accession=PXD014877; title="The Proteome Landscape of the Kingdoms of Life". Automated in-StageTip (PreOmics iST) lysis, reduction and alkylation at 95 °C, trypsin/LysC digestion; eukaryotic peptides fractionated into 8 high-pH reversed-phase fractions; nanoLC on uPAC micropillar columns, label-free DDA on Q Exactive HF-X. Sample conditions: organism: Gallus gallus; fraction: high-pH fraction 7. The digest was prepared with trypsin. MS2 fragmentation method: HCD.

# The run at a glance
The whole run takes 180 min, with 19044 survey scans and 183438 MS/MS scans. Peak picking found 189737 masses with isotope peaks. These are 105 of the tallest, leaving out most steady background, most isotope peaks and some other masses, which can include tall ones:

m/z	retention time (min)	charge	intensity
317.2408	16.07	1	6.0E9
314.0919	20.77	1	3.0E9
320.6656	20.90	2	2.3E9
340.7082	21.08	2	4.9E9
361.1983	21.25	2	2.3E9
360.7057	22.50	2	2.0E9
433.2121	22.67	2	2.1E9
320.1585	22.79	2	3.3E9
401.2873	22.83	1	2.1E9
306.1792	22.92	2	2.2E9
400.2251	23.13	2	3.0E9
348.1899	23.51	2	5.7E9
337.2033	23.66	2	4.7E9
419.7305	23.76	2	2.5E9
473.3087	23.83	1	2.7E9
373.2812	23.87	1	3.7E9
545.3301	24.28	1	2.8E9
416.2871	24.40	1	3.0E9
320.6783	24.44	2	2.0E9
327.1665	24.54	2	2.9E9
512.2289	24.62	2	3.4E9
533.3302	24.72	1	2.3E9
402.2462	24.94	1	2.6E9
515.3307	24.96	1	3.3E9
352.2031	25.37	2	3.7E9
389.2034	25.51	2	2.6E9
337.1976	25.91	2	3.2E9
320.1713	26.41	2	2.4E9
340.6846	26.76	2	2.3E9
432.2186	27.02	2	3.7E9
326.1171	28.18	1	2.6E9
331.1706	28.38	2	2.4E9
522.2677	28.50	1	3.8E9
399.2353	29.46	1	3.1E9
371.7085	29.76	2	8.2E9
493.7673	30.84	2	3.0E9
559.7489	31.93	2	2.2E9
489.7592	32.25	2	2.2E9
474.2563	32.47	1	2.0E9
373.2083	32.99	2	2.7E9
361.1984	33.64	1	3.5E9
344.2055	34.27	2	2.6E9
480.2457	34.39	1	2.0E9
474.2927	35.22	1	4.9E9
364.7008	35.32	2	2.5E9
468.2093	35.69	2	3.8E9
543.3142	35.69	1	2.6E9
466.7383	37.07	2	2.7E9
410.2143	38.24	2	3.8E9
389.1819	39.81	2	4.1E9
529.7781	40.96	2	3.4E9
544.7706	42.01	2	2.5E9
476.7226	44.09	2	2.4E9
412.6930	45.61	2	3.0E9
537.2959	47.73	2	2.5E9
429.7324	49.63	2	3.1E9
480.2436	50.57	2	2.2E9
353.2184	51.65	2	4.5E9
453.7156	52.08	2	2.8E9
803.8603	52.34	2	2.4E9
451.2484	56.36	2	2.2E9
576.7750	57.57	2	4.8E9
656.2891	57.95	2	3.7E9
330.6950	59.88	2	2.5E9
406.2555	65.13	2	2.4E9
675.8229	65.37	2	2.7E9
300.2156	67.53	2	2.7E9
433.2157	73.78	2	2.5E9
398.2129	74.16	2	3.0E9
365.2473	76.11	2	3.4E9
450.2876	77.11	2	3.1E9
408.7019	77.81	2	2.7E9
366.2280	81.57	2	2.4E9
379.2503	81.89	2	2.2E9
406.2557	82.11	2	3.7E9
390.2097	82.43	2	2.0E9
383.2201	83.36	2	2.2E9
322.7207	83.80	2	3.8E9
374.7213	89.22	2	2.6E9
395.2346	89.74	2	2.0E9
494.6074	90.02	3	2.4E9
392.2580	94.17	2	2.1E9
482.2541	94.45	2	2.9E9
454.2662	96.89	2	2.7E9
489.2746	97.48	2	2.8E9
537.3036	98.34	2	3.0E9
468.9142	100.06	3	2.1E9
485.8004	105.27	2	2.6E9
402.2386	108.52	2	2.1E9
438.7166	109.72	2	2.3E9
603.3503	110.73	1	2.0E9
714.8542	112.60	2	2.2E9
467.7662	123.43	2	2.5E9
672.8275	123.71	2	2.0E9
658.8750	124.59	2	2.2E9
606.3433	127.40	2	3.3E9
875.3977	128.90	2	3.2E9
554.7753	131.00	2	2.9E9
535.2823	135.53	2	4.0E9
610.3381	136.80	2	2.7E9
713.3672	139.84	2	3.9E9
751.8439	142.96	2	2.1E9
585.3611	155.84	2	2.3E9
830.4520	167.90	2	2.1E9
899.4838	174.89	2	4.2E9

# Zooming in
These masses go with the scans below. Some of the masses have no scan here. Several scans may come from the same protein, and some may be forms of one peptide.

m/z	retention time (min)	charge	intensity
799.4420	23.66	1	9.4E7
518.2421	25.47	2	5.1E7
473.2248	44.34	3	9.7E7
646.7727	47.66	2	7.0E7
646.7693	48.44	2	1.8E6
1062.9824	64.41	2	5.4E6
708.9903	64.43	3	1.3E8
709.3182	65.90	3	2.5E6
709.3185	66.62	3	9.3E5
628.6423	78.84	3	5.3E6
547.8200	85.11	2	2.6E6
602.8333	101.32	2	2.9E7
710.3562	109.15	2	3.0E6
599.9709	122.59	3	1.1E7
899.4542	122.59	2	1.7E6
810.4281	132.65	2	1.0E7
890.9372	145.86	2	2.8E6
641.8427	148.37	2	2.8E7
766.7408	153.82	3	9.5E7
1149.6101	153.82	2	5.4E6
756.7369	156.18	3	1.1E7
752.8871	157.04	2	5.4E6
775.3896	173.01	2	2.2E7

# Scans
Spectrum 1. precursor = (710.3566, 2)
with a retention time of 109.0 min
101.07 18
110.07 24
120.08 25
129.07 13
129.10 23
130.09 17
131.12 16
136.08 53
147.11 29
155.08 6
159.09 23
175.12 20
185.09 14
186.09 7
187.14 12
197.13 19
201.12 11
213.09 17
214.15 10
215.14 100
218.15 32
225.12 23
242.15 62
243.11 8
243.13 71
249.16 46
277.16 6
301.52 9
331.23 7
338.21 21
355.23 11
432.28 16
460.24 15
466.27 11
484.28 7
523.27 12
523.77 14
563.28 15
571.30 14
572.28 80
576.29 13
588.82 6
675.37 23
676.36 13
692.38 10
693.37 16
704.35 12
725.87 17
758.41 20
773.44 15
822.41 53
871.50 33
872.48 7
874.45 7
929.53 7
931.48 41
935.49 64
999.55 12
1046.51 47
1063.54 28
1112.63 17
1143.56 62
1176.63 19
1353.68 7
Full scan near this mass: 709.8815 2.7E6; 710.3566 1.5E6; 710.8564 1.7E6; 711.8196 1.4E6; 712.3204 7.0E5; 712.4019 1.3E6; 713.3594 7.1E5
Peaks accounted for:
y1 175.12
y4 576.29
y5 704.35
y7 874.45
y8 931.48
y9 1046.51
y10 1143.56
y10++ 572.28
b2 277.16
y10-H2O++ 563.28
a2 249.16
immonium Q 101.07
immonium Y 136.08
immonium W 159.09
ID: YLPDGGLQQWSR (0.99)
Protein: NADH dehydrogenase [ubiquinone] 1 beta subcomplex subunit 11, mitochondrial (NDUFB11, A0A8V0X535)

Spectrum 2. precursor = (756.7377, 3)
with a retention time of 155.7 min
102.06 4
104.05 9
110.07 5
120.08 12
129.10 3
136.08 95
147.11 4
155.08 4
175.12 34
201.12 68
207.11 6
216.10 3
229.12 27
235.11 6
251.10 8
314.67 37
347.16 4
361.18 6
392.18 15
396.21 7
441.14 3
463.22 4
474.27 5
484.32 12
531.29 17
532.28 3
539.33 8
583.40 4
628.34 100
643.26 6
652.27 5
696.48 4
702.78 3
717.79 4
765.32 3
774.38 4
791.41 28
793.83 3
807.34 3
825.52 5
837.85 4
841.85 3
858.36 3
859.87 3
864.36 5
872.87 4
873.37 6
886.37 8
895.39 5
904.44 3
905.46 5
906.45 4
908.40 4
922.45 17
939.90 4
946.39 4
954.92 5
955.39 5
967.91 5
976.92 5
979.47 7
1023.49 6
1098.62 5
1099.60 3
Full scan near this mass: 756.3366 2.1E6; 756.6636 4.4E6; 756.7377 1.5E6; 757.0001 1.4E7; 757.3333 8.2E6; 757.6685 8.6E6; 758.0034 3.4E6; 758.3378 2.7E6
Peaks accounted for:
y1 175.12
y4 484.32
y5 583.40
y6 696.48
y7 825.52
y10 1098.62
immonium E 102.06
immonium H 110.07
immonium F 120.08
ID: IGHGTFLNSATAGSEELVPLVR (0.90)
Protein: a variant or close relative of Adenosine deaminase like (ADAL, A0A8V1A2X9)

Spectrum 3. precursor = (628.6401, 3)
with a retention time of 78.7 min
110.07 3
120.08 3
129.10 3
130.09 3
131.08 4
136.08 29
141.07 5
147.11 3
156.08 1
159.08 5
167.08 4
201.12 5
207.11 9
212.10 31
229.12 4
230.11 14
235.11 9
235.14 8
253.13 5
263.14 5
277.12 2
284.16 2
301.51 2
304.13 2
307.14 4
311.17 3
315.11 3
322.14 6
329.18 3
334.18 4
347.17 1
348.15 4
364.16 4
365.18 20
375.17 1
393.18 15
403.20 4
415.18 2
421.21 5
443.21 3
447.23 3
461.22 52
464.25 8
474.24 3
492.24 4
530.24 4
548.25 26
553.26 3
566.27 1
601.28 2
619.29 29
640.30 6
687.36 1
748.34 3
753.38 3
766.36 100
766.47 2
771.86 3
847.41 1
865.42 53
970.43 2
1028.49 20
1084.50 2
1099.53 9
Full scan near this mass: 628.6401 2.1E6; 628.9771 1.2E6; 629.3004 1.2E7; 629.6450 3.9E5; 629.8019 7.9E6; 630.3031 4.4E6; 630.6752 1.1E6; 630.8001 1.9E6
Peaks accounted for:
y1 147.11
y5 553.26
y6 640.30
y7 753.38
y9 970.43
y10 1084.50
y14++ 771.86
b2 229.12
b6 687.36
b10++ 566.27
y1-H2O 129.10
y1-NH3 130.09
a2 201.12
immonium H 110.07
ID: VELHAHLNGC(cam)ISSSTMK (0.90)
Protein: Adenosine deaminase like (ADAL, A0A8V1A2X9)

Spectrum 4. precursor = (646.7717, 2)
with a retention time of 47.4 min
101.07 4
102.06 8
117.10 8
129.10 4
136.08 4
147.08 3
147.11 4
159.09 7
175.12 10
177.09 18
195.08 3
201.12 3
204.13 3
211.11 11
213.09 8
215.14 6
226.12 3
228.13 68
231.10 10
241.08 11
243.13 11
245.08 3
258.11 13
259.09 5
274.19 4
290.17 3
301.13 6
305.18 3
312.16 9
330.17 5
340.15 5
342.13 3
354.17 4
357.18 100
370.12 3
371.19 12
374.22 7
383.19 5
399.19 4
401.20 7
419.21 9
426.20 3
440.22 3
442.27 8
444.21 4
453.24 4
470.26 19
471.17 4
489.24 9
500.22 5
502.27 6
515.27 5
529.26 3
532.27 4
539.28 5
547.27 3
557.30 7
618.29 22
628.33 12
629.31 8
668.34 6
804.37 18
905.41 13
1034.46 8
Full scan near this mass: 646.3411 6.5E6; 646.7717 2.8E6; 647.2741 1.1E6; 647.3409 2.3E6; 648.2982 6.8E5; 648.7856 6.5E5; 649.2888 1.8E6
Peaks accounted for:
y1 175.12
y3 374.22
y4 489.24
y5 618.29
y6 804.37
y7 905.41
y8 1034.46
b2 259.09
y5-NH3++ 301.13
y7-H2O++ 444.21
b2-H2O 241.08
b3-H2O 370.12
b4-H2O 471.17
a1 102.06
a2 231.10
immonium Q 101.07
immonium W 159.09
ID: EEETWEDAQR (0.99)
Protein: NADH dehydrogenase [ubiquinone] 1 beta subcomplex subunit 11, mitochondrial (NDUFB11, A0A8V0X535)

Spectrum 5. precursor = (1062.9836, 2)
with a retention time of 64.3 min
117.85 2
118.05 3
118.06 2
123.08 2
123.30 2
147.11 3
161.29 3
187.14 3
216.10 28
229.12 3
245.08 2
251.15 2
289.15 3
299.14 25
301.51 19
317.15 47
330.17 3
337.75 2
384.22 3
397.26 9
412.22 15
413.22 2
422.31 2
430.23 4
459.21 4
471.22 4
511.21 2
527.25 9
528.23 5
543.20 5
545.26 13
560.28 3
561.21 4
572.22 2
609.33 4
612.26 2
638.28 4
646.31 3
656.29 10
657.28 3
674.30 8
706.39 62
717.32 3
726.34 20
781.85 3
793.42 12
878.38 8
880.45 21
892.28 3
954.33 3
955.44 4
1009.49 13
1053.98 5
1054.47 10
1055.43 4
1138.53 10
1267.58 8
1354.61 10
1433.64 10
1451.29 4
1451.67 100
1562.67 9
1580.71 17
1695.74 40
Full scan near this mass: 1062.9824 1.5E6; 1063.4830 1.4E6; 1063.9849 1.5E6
Peaks accounted for:
y1 147.11
y3 397.26
y5 609.33
y6 706.39
y7 793.42
y8 880.45
y9 1009.49
y10 1138.53
y11 1267.58
y12 1354.61
y13 1451.67
y13++ 726.34
y14 1580.71
y15 1695.74
y17++ 955.44
b2 216.10
b3 317.15
b4 430.23
b5 545.26
b6 674.30
y14-H2O++ 781.85
b3-H2O 299.14
b4-H2O 412.22
b5-H2O 527.25
b5-NH3 528.23
b6-H2O 656.29
b6-NH3 657.28
a3 289.15
precursor-H2O++ 1053.98
precursor-NH3++ 1054.47
int. ID 229.12
int. DE 245.08
int. HI 251.15
int. TID 330.17
int. TIDE 459.21
int. PPDHI 560.28
int. PSEEE 572.22
ID: TNTIDEPSEEESSPPDHIK (0.99)
Protein: Programmed cell death 1 (PDCD1, A0A1L1RYS1)

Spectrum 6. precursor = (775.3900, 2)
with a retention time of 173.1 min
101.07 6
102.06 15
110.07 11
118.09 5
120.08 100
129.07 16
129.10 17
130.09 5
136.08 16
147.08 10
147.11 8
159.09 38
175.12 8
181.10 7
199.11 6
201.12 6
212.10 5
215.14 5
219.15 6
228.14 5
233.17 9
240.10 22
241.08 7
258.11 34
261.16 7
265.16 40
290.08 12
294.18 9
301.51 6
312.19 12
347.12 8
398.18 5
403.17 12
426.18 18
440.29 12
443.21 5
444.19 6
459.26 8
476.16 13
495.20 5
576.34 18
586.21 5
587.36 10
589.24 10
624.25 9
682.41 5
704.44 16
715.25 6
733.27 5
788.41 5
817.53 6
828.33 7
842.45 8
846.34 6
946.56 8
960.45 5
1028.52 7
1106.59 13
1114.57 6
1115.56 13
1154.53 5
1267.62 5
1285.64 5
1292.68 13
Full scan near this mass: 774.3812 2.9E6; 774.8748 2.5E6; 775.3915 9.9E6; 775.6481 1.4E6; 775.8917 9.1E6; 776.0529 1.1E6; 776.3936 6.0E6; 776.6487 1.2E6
Peaks accounted for:
y1 118.09
y2 265.16
y5 576.34
y6 704.44
y7 817.53
y8 946.56
y9 1106.59
y10 1292.68
b2 258.11
b3 444.19
b5 733.27
b10 1285.64
b2-H2O 240.10
b2-NH3 241.08
b3-H2O 426.18
b4-H2O 586.21
b5-H2O 715.25
b6-H2O 828.33
b9-H2O 1154.53
b10-H2O 1267.62
a1 102.06
int. PT-H2O 181.10
int. PT 199.11
int. TL 215.14
int. LF-CO 233.17
int. LF 261.16
int. C(cam)E 290.08
int. PTL-H2O 294.18
int. PTL 312.19
int. WC(cam) 347.12
int. C(cam)EL 403.17
int. LKPT 440.29
int. PTLF 459.26
int. WC(cam)E 476.16
int. WC(cam)EL 589.24
immonium Q 101.07
immonium F 120.08
immonium W 159.09
ID: EQWC(cam)ELKPTLFV (0.99)
Protein: Adenosine deaminase like (ADAL, A0A8V1A2X9)

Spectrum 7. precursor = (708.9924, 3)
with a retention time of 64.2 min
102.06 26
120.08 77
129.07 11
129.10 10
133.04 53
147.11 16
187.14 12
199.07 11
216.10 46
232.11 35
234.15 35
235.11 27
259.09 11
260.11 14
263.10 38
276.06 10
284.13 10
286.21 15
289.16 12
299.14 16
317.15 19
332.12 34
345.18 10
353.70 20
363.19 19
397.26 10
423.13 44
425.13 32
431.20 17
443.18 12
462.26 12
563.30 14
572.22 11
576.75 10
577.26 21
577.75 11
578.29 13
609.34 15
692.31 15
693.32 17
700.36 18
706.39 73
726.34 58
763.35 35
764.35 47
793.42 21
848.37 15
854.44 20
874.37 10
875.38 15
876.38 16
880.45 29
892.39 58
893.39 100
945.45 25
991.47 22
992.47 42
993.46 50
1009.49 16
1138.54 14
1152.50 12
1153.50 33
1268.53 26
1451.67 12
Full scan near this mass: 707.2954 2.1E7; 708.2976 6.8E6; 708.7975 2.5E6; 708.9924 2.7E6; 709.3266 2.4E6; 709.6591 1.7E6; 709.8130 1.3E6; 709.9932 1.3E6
The same neutral mass as scan 5, in a different charge state and at about the same time. Recurring here: scan 5's y5, y6, y7, y8, y9, y10, y13 and y13++.
Peaks accounted for:
y1 147.11
y3 397.26
y5 609.34
y6 706.39
y6++ 353.70
y7 793.42
y8 880.45
y9 1009.49
y10 1138.54
y13 1451.67
y13++ 726.34
y15++ 848.37
b2 216.10
b3 317.15
y1-H2O 129.10
y9-NH3 992.47
b2-NH3 199.07
b3-H2O 299.14
int. EPSE 443.18
int. PSEEE 572.22
immonium E 102.06
y9-NH3 isotope 993.46
ID: TNTIDEPSEEESSPPDHIK (0.99)
Protein: Programmed cell death 1 (PDCD1, A0A1L1RYS1)

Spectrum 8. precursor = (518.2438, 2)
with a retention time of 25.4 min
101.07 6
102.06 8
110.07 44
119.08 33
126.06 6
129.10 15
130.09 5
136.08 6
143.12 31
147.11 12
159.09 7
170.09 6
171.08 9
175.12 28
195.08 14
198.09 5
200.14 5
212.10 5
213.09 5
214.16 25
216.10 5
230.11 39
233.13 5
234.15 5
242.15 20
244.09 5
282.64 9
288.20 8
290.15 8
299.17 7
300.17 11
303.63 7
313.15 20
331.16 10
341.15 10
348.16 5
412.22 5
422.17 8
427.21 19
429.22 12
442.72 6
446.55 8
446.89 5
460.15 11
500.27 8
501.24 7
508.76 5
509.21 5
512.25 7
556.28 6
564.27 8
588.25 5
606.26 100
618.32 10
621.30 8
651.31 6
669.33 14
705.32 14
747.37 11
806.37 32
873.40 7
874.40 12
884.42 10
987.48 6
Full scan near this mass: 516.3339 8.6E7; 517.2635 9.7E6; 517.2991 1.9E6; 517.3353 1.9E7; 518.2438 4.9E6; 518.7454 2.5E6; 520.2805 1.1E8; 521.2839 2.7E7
Peaks accounted for:
y1 147.11
y3 422.17
y4 509.21
y5 606.26
y5++ 303.63
y6 705.32
y7 806.37
b2 230.11
b3 331.16
y1-H2O 129.10
y1-NH3 130.09
y5-H2O 588.25
b2-H2O 212.10
b2-NH3 213.09
b3-H2O 313.15
b4-H2O 412.22
int. PSC(cam)D 460.15
immonium Q 101.07
ID: TQTVPSC(cam)DK (0.99)
Protein: Adenosine deaminase like (ADAL, A0A8V1A2X9)

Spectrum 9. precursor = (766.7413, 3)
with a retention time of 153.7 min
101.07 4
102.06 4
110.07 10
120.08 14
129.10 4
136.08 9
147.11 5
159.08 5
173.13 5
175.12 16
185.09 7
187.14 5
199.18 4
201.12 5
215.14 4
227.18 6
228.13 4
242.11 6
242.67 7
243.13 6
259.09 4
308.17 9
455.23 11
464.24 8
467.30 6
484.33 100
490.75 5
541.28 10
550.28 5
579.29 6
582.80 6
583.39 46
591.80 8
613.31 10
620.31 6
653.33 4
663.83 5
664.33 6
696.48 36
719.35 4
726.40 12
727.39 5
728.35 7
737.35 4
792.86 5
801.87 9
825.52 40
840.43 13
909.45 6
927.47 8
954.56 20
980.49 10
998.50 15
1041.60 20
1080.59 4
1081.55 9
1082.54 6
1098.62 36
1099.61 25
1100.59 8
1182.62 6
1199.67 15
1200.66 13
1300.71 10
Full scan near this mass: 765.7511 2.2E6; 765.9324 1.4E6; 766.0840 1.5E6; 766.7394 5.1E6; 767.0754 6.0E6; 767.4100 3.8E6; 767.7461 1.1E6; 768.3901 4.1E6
Peaks accounted for:
y1 175.12
y4 484.33
y4++ 242.67
y5 583.39
y6 696.48
y7 825.52
y8 954.56
y9 1041.60
y10 1098.62
y11 1199.67
y12 1300.71
b3 308.17
b6 613.31
b7 726.40
b8 840.43
b9 927.47
b9++ 464.24
b10 998.50
b11++ 550.28
b15++ 737.35
b16++ 801.87
y4-NH3 467.30
b9-H2O 909.45
b9-H2O++ 455.23
b10-H2O 980.49
b10-H2O++ 490.75
b11-H2O 1081.55
b11-H2O++ 541.28
b12-H2O++ 591.80
b13-H2O++ 620.31
b14-H2O++ 663.83
b14-NH3++ 664.33
b15-H2O++ 728.35
b16-H2O++ 792.86
int. GT 159.08
int. EL-CO 215.14
int. LN 228.13
int. EL 243.13
int. EE 259.09
immonium E 102.06
immonium H 110.07
immonium F 120.08
ID: IGHGTFLNSATTGSEELVPLVR (0.99)
Protein: Adenosine deaminase like (ADAL, A0A8V1A2X9)

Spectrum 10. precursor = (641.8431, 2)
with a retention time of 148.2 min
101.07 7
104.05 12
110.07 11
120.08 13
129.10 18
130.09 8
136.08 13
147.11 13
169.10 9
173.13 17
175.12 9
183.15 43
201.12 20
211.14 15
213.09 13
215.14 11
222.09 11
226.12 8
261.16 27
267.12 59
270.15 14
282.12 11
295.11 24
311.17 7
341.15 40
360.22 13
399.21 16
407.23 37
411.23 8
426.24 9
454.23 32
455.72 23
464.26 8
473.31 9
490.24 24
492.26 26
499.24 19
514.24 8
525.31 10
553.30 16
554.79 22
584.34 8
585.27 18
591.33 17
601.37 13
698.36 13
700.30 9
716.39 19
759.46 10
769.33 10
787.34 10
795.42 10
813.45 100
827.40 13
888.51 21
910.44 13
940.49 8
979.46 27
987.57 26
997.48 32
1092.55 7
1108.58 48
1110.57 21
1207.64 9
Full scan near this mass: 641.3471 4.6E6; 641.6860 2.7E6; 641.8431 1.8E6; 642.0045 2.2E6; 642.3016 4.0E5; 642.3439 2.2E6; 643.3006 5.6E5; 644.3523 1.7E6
Peaks accounted for:
y1 147.11
y7 759.46
y8 888.51
y9 987.57
b2 295.11
y1-H2O 129.10
y1-NH3 130.09
a2 267.12
immonium M 104.05
immonium Y 136.08
ID: MYVETVLEGIK picked at isotope +1 (0.80)
Protein: Adenosine deaminase like (ADAL, A0A8V1A2X9), if the peptide is right

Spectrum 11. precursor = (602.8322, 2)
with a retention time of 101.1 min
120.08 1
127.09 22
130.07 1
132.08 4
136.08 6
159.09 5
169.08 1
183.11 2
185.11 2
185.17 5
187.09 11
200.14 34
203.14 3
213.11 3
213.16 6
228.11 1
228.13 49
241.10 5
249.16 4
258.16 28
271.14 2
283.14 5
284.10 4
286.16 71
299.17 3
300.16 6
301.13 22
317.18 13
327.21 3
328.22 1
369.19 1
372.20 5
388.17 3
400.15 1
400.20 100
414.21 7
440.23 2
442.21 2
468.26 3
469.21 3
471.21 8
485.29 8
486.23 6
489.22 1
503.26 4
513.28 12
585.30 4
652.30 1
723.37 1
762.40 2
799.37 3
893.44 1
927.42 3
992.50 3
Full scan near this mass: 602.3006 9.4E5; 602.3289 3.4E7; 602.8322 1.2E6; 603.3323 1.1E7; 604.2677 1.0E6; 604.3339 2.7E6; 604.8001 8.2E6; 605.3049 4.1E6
Peaks accounted for: nothing assigned
ID: unidentified

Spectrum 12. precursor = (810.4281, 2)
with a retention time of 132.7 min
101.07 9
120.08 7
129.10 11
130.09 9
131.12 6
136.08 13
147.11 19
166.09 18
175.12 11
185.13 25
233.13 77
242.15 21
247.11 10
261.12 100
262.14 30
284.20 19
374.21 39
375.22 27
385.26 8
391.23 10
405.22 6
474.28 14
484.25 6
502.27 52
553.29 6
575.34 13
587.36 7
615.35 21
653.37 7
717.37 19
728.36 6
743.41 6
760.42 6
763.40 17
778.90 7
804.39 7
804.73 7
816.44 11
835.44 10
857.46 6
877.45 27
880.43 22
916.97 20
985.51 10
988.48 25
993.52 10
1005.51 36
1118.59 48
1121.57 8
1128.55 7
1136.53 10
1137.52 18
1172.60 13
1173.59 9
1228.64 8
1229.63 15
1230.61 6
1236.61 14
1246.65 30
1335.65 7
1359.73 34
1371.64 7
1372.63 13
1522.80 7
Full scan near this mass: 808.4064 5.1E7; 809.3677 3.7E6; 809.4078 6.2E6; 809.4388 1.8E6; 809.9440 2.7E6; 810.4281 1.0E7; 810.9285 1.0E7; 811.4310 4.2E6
Peaks accounted for:
y1 147.11
y2 262.14
y3 375.22
y5 575.34
y7 763.40
y8 877.45
y9 1005.51
y10 1118.59
y11 1246.65
y12 1359.73
y13 1522.80
b2 261.12
b3 374.21
b4 502.27
b5 615.35
b6 743.41
b7 857.46
y1-H2O 129.10
y1-NH3 130.09
y9-NH3 988.48
y11-H2O 1228.64
y11-NH3 1229.63
b4-H2O 484.25
b10-H2O 1128.55
a2 233.13
a5 587.36
int. LQ 242.15
immonium Q 101.07
immonium Y 136.08
ID: PYLQIQNGMTVIDK (0.99)
Protein: Adenosine deaminase like (ADAL, A0A8V1A2X9)

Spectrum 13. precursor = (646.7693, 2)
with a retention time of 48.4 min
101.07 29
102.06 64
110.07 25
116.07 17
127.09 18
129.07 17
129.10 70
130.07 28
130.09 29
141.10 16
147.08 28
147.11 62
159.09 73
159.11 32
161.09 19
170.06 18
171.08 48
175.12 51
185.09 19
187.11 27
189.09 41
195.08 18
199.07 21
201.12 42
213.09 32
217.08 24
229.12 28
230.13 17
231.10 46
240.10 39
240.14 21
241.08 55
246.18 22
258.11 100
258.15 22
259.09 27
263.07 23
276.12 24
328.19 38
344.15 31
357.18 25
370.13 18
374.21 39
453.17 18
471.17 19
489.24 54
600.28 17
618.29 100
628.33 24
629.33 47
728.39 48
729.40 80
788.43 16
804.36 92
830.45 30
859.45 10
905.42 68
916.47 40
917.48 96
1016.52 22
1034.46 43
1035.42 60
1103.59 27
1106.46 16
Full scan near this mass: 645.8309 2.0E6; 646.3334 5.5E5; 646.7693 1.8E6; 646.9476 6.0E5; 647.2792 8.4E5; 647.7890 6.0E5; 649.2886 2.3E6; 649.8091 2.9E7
The same precursor as scan 4. Shared peaks include that scan's b2, y1, y3, y4, y5, y6, y7 and y8.
Peaks accounted for:
y1 175.12
y3 374.21
y4 489.24
y5 618.29
y6 804.36
y7 905.42
y8 1034.46
b2 259.09
y5-H2O 600.28
b2-H2O 241.08
b3-H2O 370.13
b4-H2O 471.17
a1 102.06
a2 231.10
immonium Q 101.07
immonium W 159.09
ID: EEETWEDAQR (0.90)
Protein: NADH dehydrogenase [ubiquinone] 1 beta subcomplex subunit 11, mitochondrial (NDUFB11, A0A8V0X535)

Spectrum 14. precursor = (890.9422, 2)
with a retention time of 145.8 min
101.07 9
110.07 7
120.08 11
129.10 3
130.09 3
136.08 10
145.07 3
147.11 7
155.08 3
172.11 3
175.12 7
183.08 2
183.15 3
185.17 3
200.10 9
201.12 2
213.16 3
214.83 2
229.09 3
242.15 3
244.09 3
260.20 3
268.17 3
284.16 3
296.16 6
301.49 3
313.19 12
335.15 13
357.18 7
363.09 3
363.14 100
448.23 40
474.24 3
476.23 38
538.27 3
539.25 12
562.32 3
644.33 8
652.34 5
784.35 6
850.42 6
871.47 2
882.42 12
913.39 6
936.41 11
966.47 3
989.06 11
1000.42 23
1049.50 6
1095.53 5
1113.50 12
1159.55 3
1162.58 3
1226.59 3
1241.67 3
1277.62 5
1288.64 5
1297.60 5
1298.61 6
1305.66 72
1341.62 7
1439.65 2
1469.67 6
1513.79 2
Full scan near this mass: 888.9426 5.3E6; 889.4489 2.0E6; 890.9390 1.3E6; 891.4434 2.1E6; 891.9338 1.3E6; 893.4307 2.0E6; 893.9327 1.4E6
Peaks accounted for:
y1 147.11
y2 260.20
y5 562.32
y8 966.47
y9 1095.53
y11 1305.66
b3 363.14
b4 476.23
y1-H2O 129.10
y1-NH3 130.09
y11-NH3 1288.64
y11-H2O++ 644.33
a3 335.15
a4 448.23
precursor-NH3++ 882.42
immonium Q 101.07
immonium H 110.07
ID: (pyro)-QNHIPIELC(cam)MTSNIK (0.99)
Protein: Adenosine deaminase like (ADAL, A0A8V1A2X9)

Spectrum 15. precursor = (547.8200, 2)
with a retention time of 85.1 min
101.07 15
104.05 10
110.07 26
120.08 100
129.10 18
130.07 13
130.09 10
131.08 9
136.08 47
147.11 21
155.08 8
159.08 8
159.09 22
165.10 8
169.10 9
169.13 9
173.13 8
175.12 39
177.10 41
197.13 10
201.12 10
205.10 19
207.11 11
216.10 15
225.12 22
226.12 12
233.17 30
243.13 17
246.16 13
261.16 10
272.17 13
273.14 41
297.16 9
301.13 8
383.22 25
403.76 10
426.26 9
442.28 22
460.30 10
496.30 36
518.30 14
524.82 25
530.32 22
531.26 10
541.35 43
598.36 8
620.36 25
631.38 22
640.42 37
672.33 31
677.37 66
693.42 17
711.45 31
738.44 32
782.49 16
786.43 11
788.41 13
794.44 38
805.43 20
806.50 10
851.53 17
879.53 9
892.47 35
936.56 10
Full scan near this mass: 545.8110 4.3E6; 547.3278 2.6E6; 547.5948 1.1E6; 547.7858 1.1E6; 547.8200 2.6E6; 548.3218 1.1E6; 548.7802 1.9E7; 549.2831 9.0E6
Peaks accounted for:
y1 175.12
y2 272.17
y4 442.28
y5 541.35
y6 640.42
y7 711.45
y8 782.49
y9 879.53
y10 936.56
b2 159.08
b3 216.10
a2 131.08
ID: SAGPAAVVAVPR (0.99)
Protein: NADH dehydrogenase [ubiquinone] 1 beta subcomplex subunit 11, mitochondrial (NDUFB11, A0A8V0X535)

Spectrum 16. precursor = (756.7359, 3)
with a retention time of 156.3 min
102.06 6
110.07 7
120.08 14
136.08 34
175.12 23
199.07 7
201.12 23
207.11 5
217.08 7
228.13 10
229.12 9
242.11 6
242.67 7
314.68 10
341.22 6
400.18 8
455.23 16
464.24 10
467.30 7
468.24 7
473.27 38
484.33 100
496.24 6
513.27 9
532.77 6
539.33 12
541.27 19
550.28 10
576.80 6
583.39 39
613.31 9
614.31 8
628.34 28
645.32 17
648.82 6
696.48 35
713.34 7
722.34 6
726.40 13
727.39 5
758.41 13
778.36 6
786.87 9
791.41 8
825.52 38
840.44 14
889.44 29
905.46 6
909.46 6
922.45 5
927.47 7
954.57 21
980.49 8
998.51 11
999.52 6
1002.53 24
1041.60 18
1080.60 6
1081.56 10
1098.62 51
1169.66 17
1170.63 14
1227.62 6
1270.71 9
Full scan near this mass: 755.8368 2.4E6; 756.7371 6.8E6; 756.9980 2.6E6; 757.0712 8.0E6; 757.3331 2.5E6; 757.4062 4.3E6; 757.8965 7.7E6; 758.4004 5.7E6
The same precursor as scan 2. Shared peaks include scan 2's y1, y4, y5, y6, y7 and y10.
Peaks accounted for:
y1 175.12
y4 484.33
y4++ 242.67
y5 583.39
y6 696.48
y7 825.52
y8 954.57
y9 1041.60
y10 1098.62
y11 1169.66
y12 1270.71
b6 613.31
b7 726.40
b8 840.44
b9 927.47
b9++ 464.24
b10 998.51
b11++ 550.28
b13 1227.62
b13++ 614.31
b15++ 722.34
b16++ 786.87
y4-NH3 467.30
y10-H2O 1080.60
b9-H2O 909.46
b9-H2O++ 455.23
b10-H2O 980.49
b11-H2O 1081.56
b11-H2O++ 541.27
b12-H2O++ 576.80
b14-H2O++ 648.82
b15-H2O++ 713.34
b16-NH3++ 778.36
int. SE-H2O 199.07
int. SE 217.08
int. LN 228.13
immonium E 102.06
immonium H 110.07
immonium F 120.08
ID: IGHGTFLNSATAGSEELVPLVR (0.99)
Protein: a variant or close relative of Adenosine deaminase like (ADAL, A0A8V1A2X9)

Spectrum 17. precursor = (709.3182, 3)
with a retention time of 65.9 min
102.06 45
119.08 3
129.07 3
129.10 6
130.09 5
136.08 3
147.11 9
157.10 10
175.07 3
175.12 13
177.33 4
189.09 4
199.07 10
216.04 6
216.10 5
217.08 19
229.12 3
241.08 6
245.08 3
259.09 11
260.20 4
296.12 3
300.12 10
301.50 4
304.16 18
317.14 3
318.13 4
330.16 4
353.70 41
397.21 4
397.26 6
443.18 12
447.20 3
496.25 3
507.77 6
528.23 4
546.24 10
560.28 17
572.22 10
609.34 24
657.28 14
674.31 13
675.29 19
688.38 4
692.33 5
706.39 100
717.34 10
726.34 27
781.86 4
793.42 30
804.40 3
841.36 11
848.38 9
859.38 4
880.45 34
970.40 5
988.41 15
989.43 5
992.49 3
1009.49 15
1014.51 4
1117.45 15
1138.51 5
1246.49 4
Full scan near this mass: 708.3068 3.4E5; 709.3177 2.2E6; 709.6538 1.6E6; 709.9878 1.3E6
Relative to scan 7, this peptide measures about 0.98 Da heavier. The peaks in common include scan 7's y5, y6, y6++, y7, y8, y9, y13++ and y15++. Moved by the same mass: that scan's b2 to 217.08, b3 to 318.13.
Peaks accounted for:
y1 147.11
y2 260.20
y3 397.26
y5 609.34
y6 706.39
y6++ 353.70
y7 793.42
y7++ 397.21
y8 880.45
y9 1009.49
y13++ 726.34
y15++ 848.38
b2 217.08
b3 318.13
b5 546.24
b6 675.29
b8 859.38
b9 988.41
b10 1117.45
b11 1246.49
y1-H2O 129.10
y1-NH3 130.09
y6-H2O 688.38
y9-H2O++ 496.25
y13-H2O++ 717.34
y14-H2O++ 781.86
b2-H2O 199.07
b3-H2O 300.12
b5-H2O 528.23
b6-H2O 657.28
b8-H2O 841.36
b9-H2O 970.40
a2 189.09
int. SS 175.07
int. ID 229.12
int. EE-H2O 241.08
int. DE 245.08
int. EE 259.09
int. N(deam)TI 330.16
int. EPSE 443.18
int. PPDHI 560.28
int. PSEEE 572.22
immonium E 102.06
ID: TN(deam)TIDEPSEEESSPPDHIK (0.95)
Protein: Programmed cell death 1 (PDCD1, A0A1L1RYS1)

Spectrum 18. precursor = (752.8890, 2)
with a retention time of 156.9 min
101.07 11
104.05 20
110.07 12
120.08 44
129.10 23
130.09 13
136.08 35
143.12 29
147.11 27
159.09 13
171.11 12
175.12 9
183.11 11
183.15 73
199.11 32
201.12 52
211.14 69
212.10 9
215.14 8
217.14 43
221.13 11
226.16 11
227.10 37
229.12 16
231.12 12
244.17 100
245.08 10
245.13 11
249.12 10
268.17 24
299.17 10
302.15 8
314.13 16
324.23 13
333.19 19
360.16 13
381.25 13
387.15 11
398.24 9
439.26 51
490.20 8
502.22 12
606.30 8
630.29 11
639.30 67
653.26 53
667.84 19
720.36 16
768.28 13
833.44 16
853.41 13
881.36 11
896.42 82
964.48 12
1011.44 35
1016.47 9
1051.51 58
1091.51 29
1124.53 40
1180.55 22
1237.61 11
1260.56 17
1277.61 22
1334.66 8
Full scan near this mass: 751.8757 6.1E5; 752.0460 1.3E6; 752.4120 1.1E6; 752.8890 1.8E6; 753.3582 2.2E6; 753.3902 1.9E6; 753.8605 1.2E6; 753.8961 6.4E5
Peaks accounted for:
y1 147.11
y2 244.17
y7 896.42
y8 1011.44
y9 1124.53
y10 1237.61
y11 1334.66
y11++ 667.84
b2 171.11
b3 268.17
b4 381.25
y1-H2O 129.10
y1-NH3 130.09
y2-H2O 226.16
a2 143.12
int. LPL 324.23
int. PLLD 439.26
int. DPNY 490.20
int. PNYYD 653.26
immonium Y 136.08
ID: GLPLLDPNYYDPK (0.99)
Protein: NADH dehydrogenase [ubiquinone] 1 beta subcomplex subunit 11, mitochondrial (NDUFB11, A0A8V0X535)
Probably co-isolated: EVPESMLNC(cam)IWK, charge 2, m/z 753.36; its peaks: b2 229.12, y2 333.19, y4 606.30, y5 720.36, y6 833.44, y7 964.48, y8 1051.51, y9 1180.55, y10 1277.61

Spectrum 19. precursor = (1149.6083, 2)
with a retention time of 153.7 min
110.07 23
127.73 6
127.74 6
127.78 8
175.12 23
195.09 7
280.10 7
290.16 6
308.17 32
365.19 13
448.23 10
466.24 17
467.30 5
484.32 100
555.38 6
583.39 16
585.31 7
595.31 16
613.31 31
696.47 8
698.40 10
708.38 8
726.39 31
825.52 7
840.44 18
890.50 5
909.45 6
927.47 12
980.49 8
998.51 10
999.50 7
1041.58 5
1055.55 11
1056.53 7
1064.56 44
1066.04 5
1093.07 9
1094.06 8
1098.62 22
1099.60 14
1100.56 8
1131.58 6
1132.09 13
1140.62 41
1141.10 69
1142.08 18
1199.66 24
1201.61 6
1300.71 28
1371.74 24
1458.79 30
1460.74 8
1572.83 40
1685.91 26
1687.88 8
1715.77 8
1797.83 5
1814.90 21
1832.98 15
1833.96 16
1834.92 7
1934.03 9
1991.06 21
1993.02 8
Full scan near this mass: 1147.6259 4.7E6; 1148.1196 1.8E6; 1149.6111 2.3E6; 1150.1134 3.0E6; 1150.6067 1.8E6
The same neutral mass as scan 9, at another charge and at about the same time. The peaks in common include that scan's y4, y5, y6, y7, y9, y10, y11 and y12.
Peaks accounted for:
y1 175.12
y4 484.32
y5 583.39
y6 696.47
y7 825.52
y9 1041.58
y10 1098.62
y11 1199.66
y12 1300.71
y13 1371.74
y14 1458.79
y15 1572.83
y16 1685.91
y17 1832.98
y18 1934.03
y19 1991.06
y20++ 1064.56
y21++ 1093.07
b3 308.17
b4 365.19
b5 466.24
b6 613.31
b7 726.39
b8 840.44
b9 927.47
b10 998.51
b18 1814.90
y4-NH3 467.30
y20-H2O++ 1055.55
b3-H2O 290.16
b5-H2O 448.23
b7-H2O 708.38
b9-H2O 909.45
b10-H2O 980.49
a7 698.40
precursor-H2O++ 1140.62
precursor-NH3++ 1141.10
immonium H 110.07
ID: IGHGTFLNSATTGSEELVPLVR (0.99)
Protein: Adenosine deaminase like (ADAL, A0A8V1A2X9)

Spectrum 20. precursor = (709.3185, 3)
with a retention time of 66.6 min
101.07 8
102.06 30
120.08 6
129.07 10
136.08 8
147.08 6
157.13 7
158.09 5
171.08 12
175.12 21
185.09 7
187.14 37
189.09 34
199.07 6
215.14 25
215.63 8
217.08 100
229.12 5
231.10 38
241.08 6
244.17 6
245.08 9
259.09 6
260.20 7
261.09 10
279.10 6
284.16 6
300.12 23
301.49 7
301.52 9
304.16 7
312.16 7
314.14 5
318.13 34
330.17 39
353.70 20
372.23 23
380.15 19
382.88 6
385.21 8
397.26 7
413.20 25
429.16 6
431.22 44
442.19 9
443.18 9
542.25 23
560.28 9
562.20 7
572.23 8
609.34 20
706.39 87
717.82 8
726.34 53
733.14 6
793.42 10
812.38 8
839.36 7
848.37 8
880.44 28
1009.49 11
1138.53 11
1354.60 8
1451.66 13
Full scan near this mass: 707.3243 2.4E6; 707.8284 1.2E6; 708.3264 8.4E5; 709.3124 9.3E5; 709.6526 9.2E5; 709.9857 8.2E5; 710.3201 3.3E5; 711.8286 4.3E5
Same precursor as scan 17. The peaks in common include scan 17's y5, y6, y6++, y7, y8, y9, y13++ and y15++.
Peaks accounted for:
y2 260.20
y3 397.26
y5 609.34
y6 706.39
y6++ 353.70
y7 793.42
y8 880.44
y9 1009.49
y10 1138.53
y12 1354.60
y13 1451.66
y13++ 726.34
y15++ 848.37
b2 217.08
b3 318.13
b4 431.22
y13-NH3++ 717.82
y15-H2O++ 839.36
b2-H2O 199.07
b3-H2O 300.12
b4-H2O 413.20
a2 189.09
int. PS 185.09
int. TI-CO 187.14
int. TI 215.14
int. ID 229.12
int. EE-CO 231.10
int. EE-H2O 241.08
int. DE 245.08
int. EE 259.09
int. N(deam)TI-H2O 312.16
int. EPS 314.14
int. N(deam)TI 330.17
int. DEPS 429.16
int. EPSE 443.18
immonium E 102.06
ID: TN(deam)TIDEPSEEESSPPDHIK (0.98)
Protein: Programmed cell death 1 (PDCD1, A0A1L1RYS1)

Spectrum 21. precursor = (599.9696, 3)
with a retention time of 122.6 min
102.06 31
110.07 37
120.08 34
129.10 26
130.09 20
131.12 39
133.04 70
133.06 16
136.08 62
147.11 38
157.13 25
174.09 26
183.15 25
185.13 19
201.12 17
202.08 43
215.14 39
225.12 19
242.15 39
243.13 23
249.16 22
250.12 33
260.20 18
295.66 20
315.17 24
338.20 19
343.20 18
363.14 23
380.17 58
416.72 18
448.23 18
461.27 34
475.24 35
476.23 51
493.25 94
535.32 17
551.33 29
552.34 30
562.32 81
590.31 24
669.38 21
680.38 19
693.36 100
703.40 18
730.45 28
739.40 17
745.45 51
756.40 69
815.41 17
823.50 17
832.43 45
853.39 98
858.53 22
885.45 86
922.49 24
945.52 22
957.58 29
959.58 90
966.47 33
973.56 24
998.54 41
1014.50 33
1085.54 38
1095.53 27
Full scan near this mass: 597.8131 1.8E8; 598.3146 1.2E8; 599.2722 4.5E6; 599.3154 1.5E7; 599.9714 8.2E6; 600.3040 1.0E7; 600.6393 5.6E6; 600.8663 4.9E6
Relative to scan 14, this peptide measures about 17.02 Da heavier. Shared peaks include scan 14's y1, y2, y5, y8 and y9. Shifted by that mass: that scan's b3 to 380.17, b4 to 493.25.
Peaks accounted for:
y1 147.11
y2 260.20
y4 461.27
y5 562.32
y6 693.36
y7 853.39
y8 966.47
y9 1095.53
b3 380.17
b4 493.25
b5 590.31
b5++ 295.66
b6 703.40
b7 832.43
b7++ 416.72
b8 945.52
y1-H2O 129.10
y1-NH3 130.09
b3-NH3 363.14
b4-H2O 475.24
b4-NH3 476.23
b6-H2O++ 343.20
b7-NH3 815.41
int. SN-CO 174.09
int. SN 202.08
int. IE-CO 215.14
int. IE-H2O 225.12
int. IE 243.13
int. SNI 315.17
immonium E 102.06
immonium H 110.07
immonium C(cam) 133.04
ID: QNHIPIELC(cam)MTSNIK (0.99)
Protein: Adenosine deaminase like (ADAL, A0A8V1A2X9)

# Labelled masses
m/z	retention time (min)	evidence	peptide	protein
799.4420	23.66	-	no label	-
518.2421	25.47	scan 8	TQTVPSC(cam)DK	ADAL
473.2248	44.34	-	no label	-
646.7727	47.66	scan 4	EEETWEDAQR	NDUFB11
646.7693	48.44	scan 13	EEETWEDAQR	NDUFB11
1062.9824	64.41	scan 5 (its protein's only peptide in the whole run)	TNTIDEPSEEESSPPDHIK	PDCD1 (rests on one peptide)
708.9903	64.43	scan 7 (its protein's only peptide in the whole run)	TNTIDEPSEEESSPPDHIK	PDCD1 (rests on one peptide)
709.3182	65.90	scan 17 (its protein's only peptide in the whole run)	TN(deam)TIDEPSEEESSPPDHIK	PDCD1 (rests on one peptide)
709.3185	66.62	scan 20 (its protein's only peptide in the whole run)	TN(deam)TIDEPSEEESSPPDHIK	PDCD1 (rests on one peptide)
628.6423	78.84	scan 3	VELHAHLNGC(cam)ISSSTMK	ADAL
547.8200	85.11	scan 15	SAGPAAVVAVPR	NDUFB11
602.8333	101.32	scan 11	no label	-
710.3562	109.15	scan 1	YLPDGGLQQWSR	NDUFB11
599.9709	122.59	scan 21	QNHIPIELC(cam)MTSNIK	ADAL
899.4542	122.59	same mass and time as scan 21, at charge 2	QNHIPIELC(cam)MTSNIK	ADAL
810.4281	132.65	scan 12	PYLQIQNGMTVIDK	ADAL
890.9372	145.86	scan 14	(pyro)-QNHIPIELC(cam)MTSNIK	ADAL
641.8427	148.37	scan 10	MYVETVLEGIK picked at isotope +1 (uncertain)	ADAL, if the peptide is right
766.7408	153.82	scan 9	IGHGTFLNSATTGSEELVPLVR	ADAL
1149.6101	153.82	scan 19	IGHGTFLNSATTGSEELVPLVR	ADAL
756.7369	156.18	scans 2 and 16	IGHGTFLNSATAGSEELVPLVR	a variant or close relative of ADAL
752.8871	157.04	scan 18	GLPLLDPNYYDPK	NDUFB11
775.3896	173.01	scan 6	EQWC(cam)ELKPTLFV	ADAL

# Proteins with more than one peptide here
- Scans 1, 4, 13, 15 and 18: 4 peptides of NADH dehydrogenase [ubiquinone] 1 beta subcomplex subunit 11, mitochondrial (NDUFB11, A0A8V0X535). These scans cover residues 21-32, 40-49, 89-100 and 114-126 of its 135 residues.
- Scans 2, 3, 6, 8, 9, 12, 14, 16, 19 and 21: 7 peptides of Adenosine deaminase like (ADAL, A0A8V1A2X9) or of its close relatives. Scan 10 may belong here too.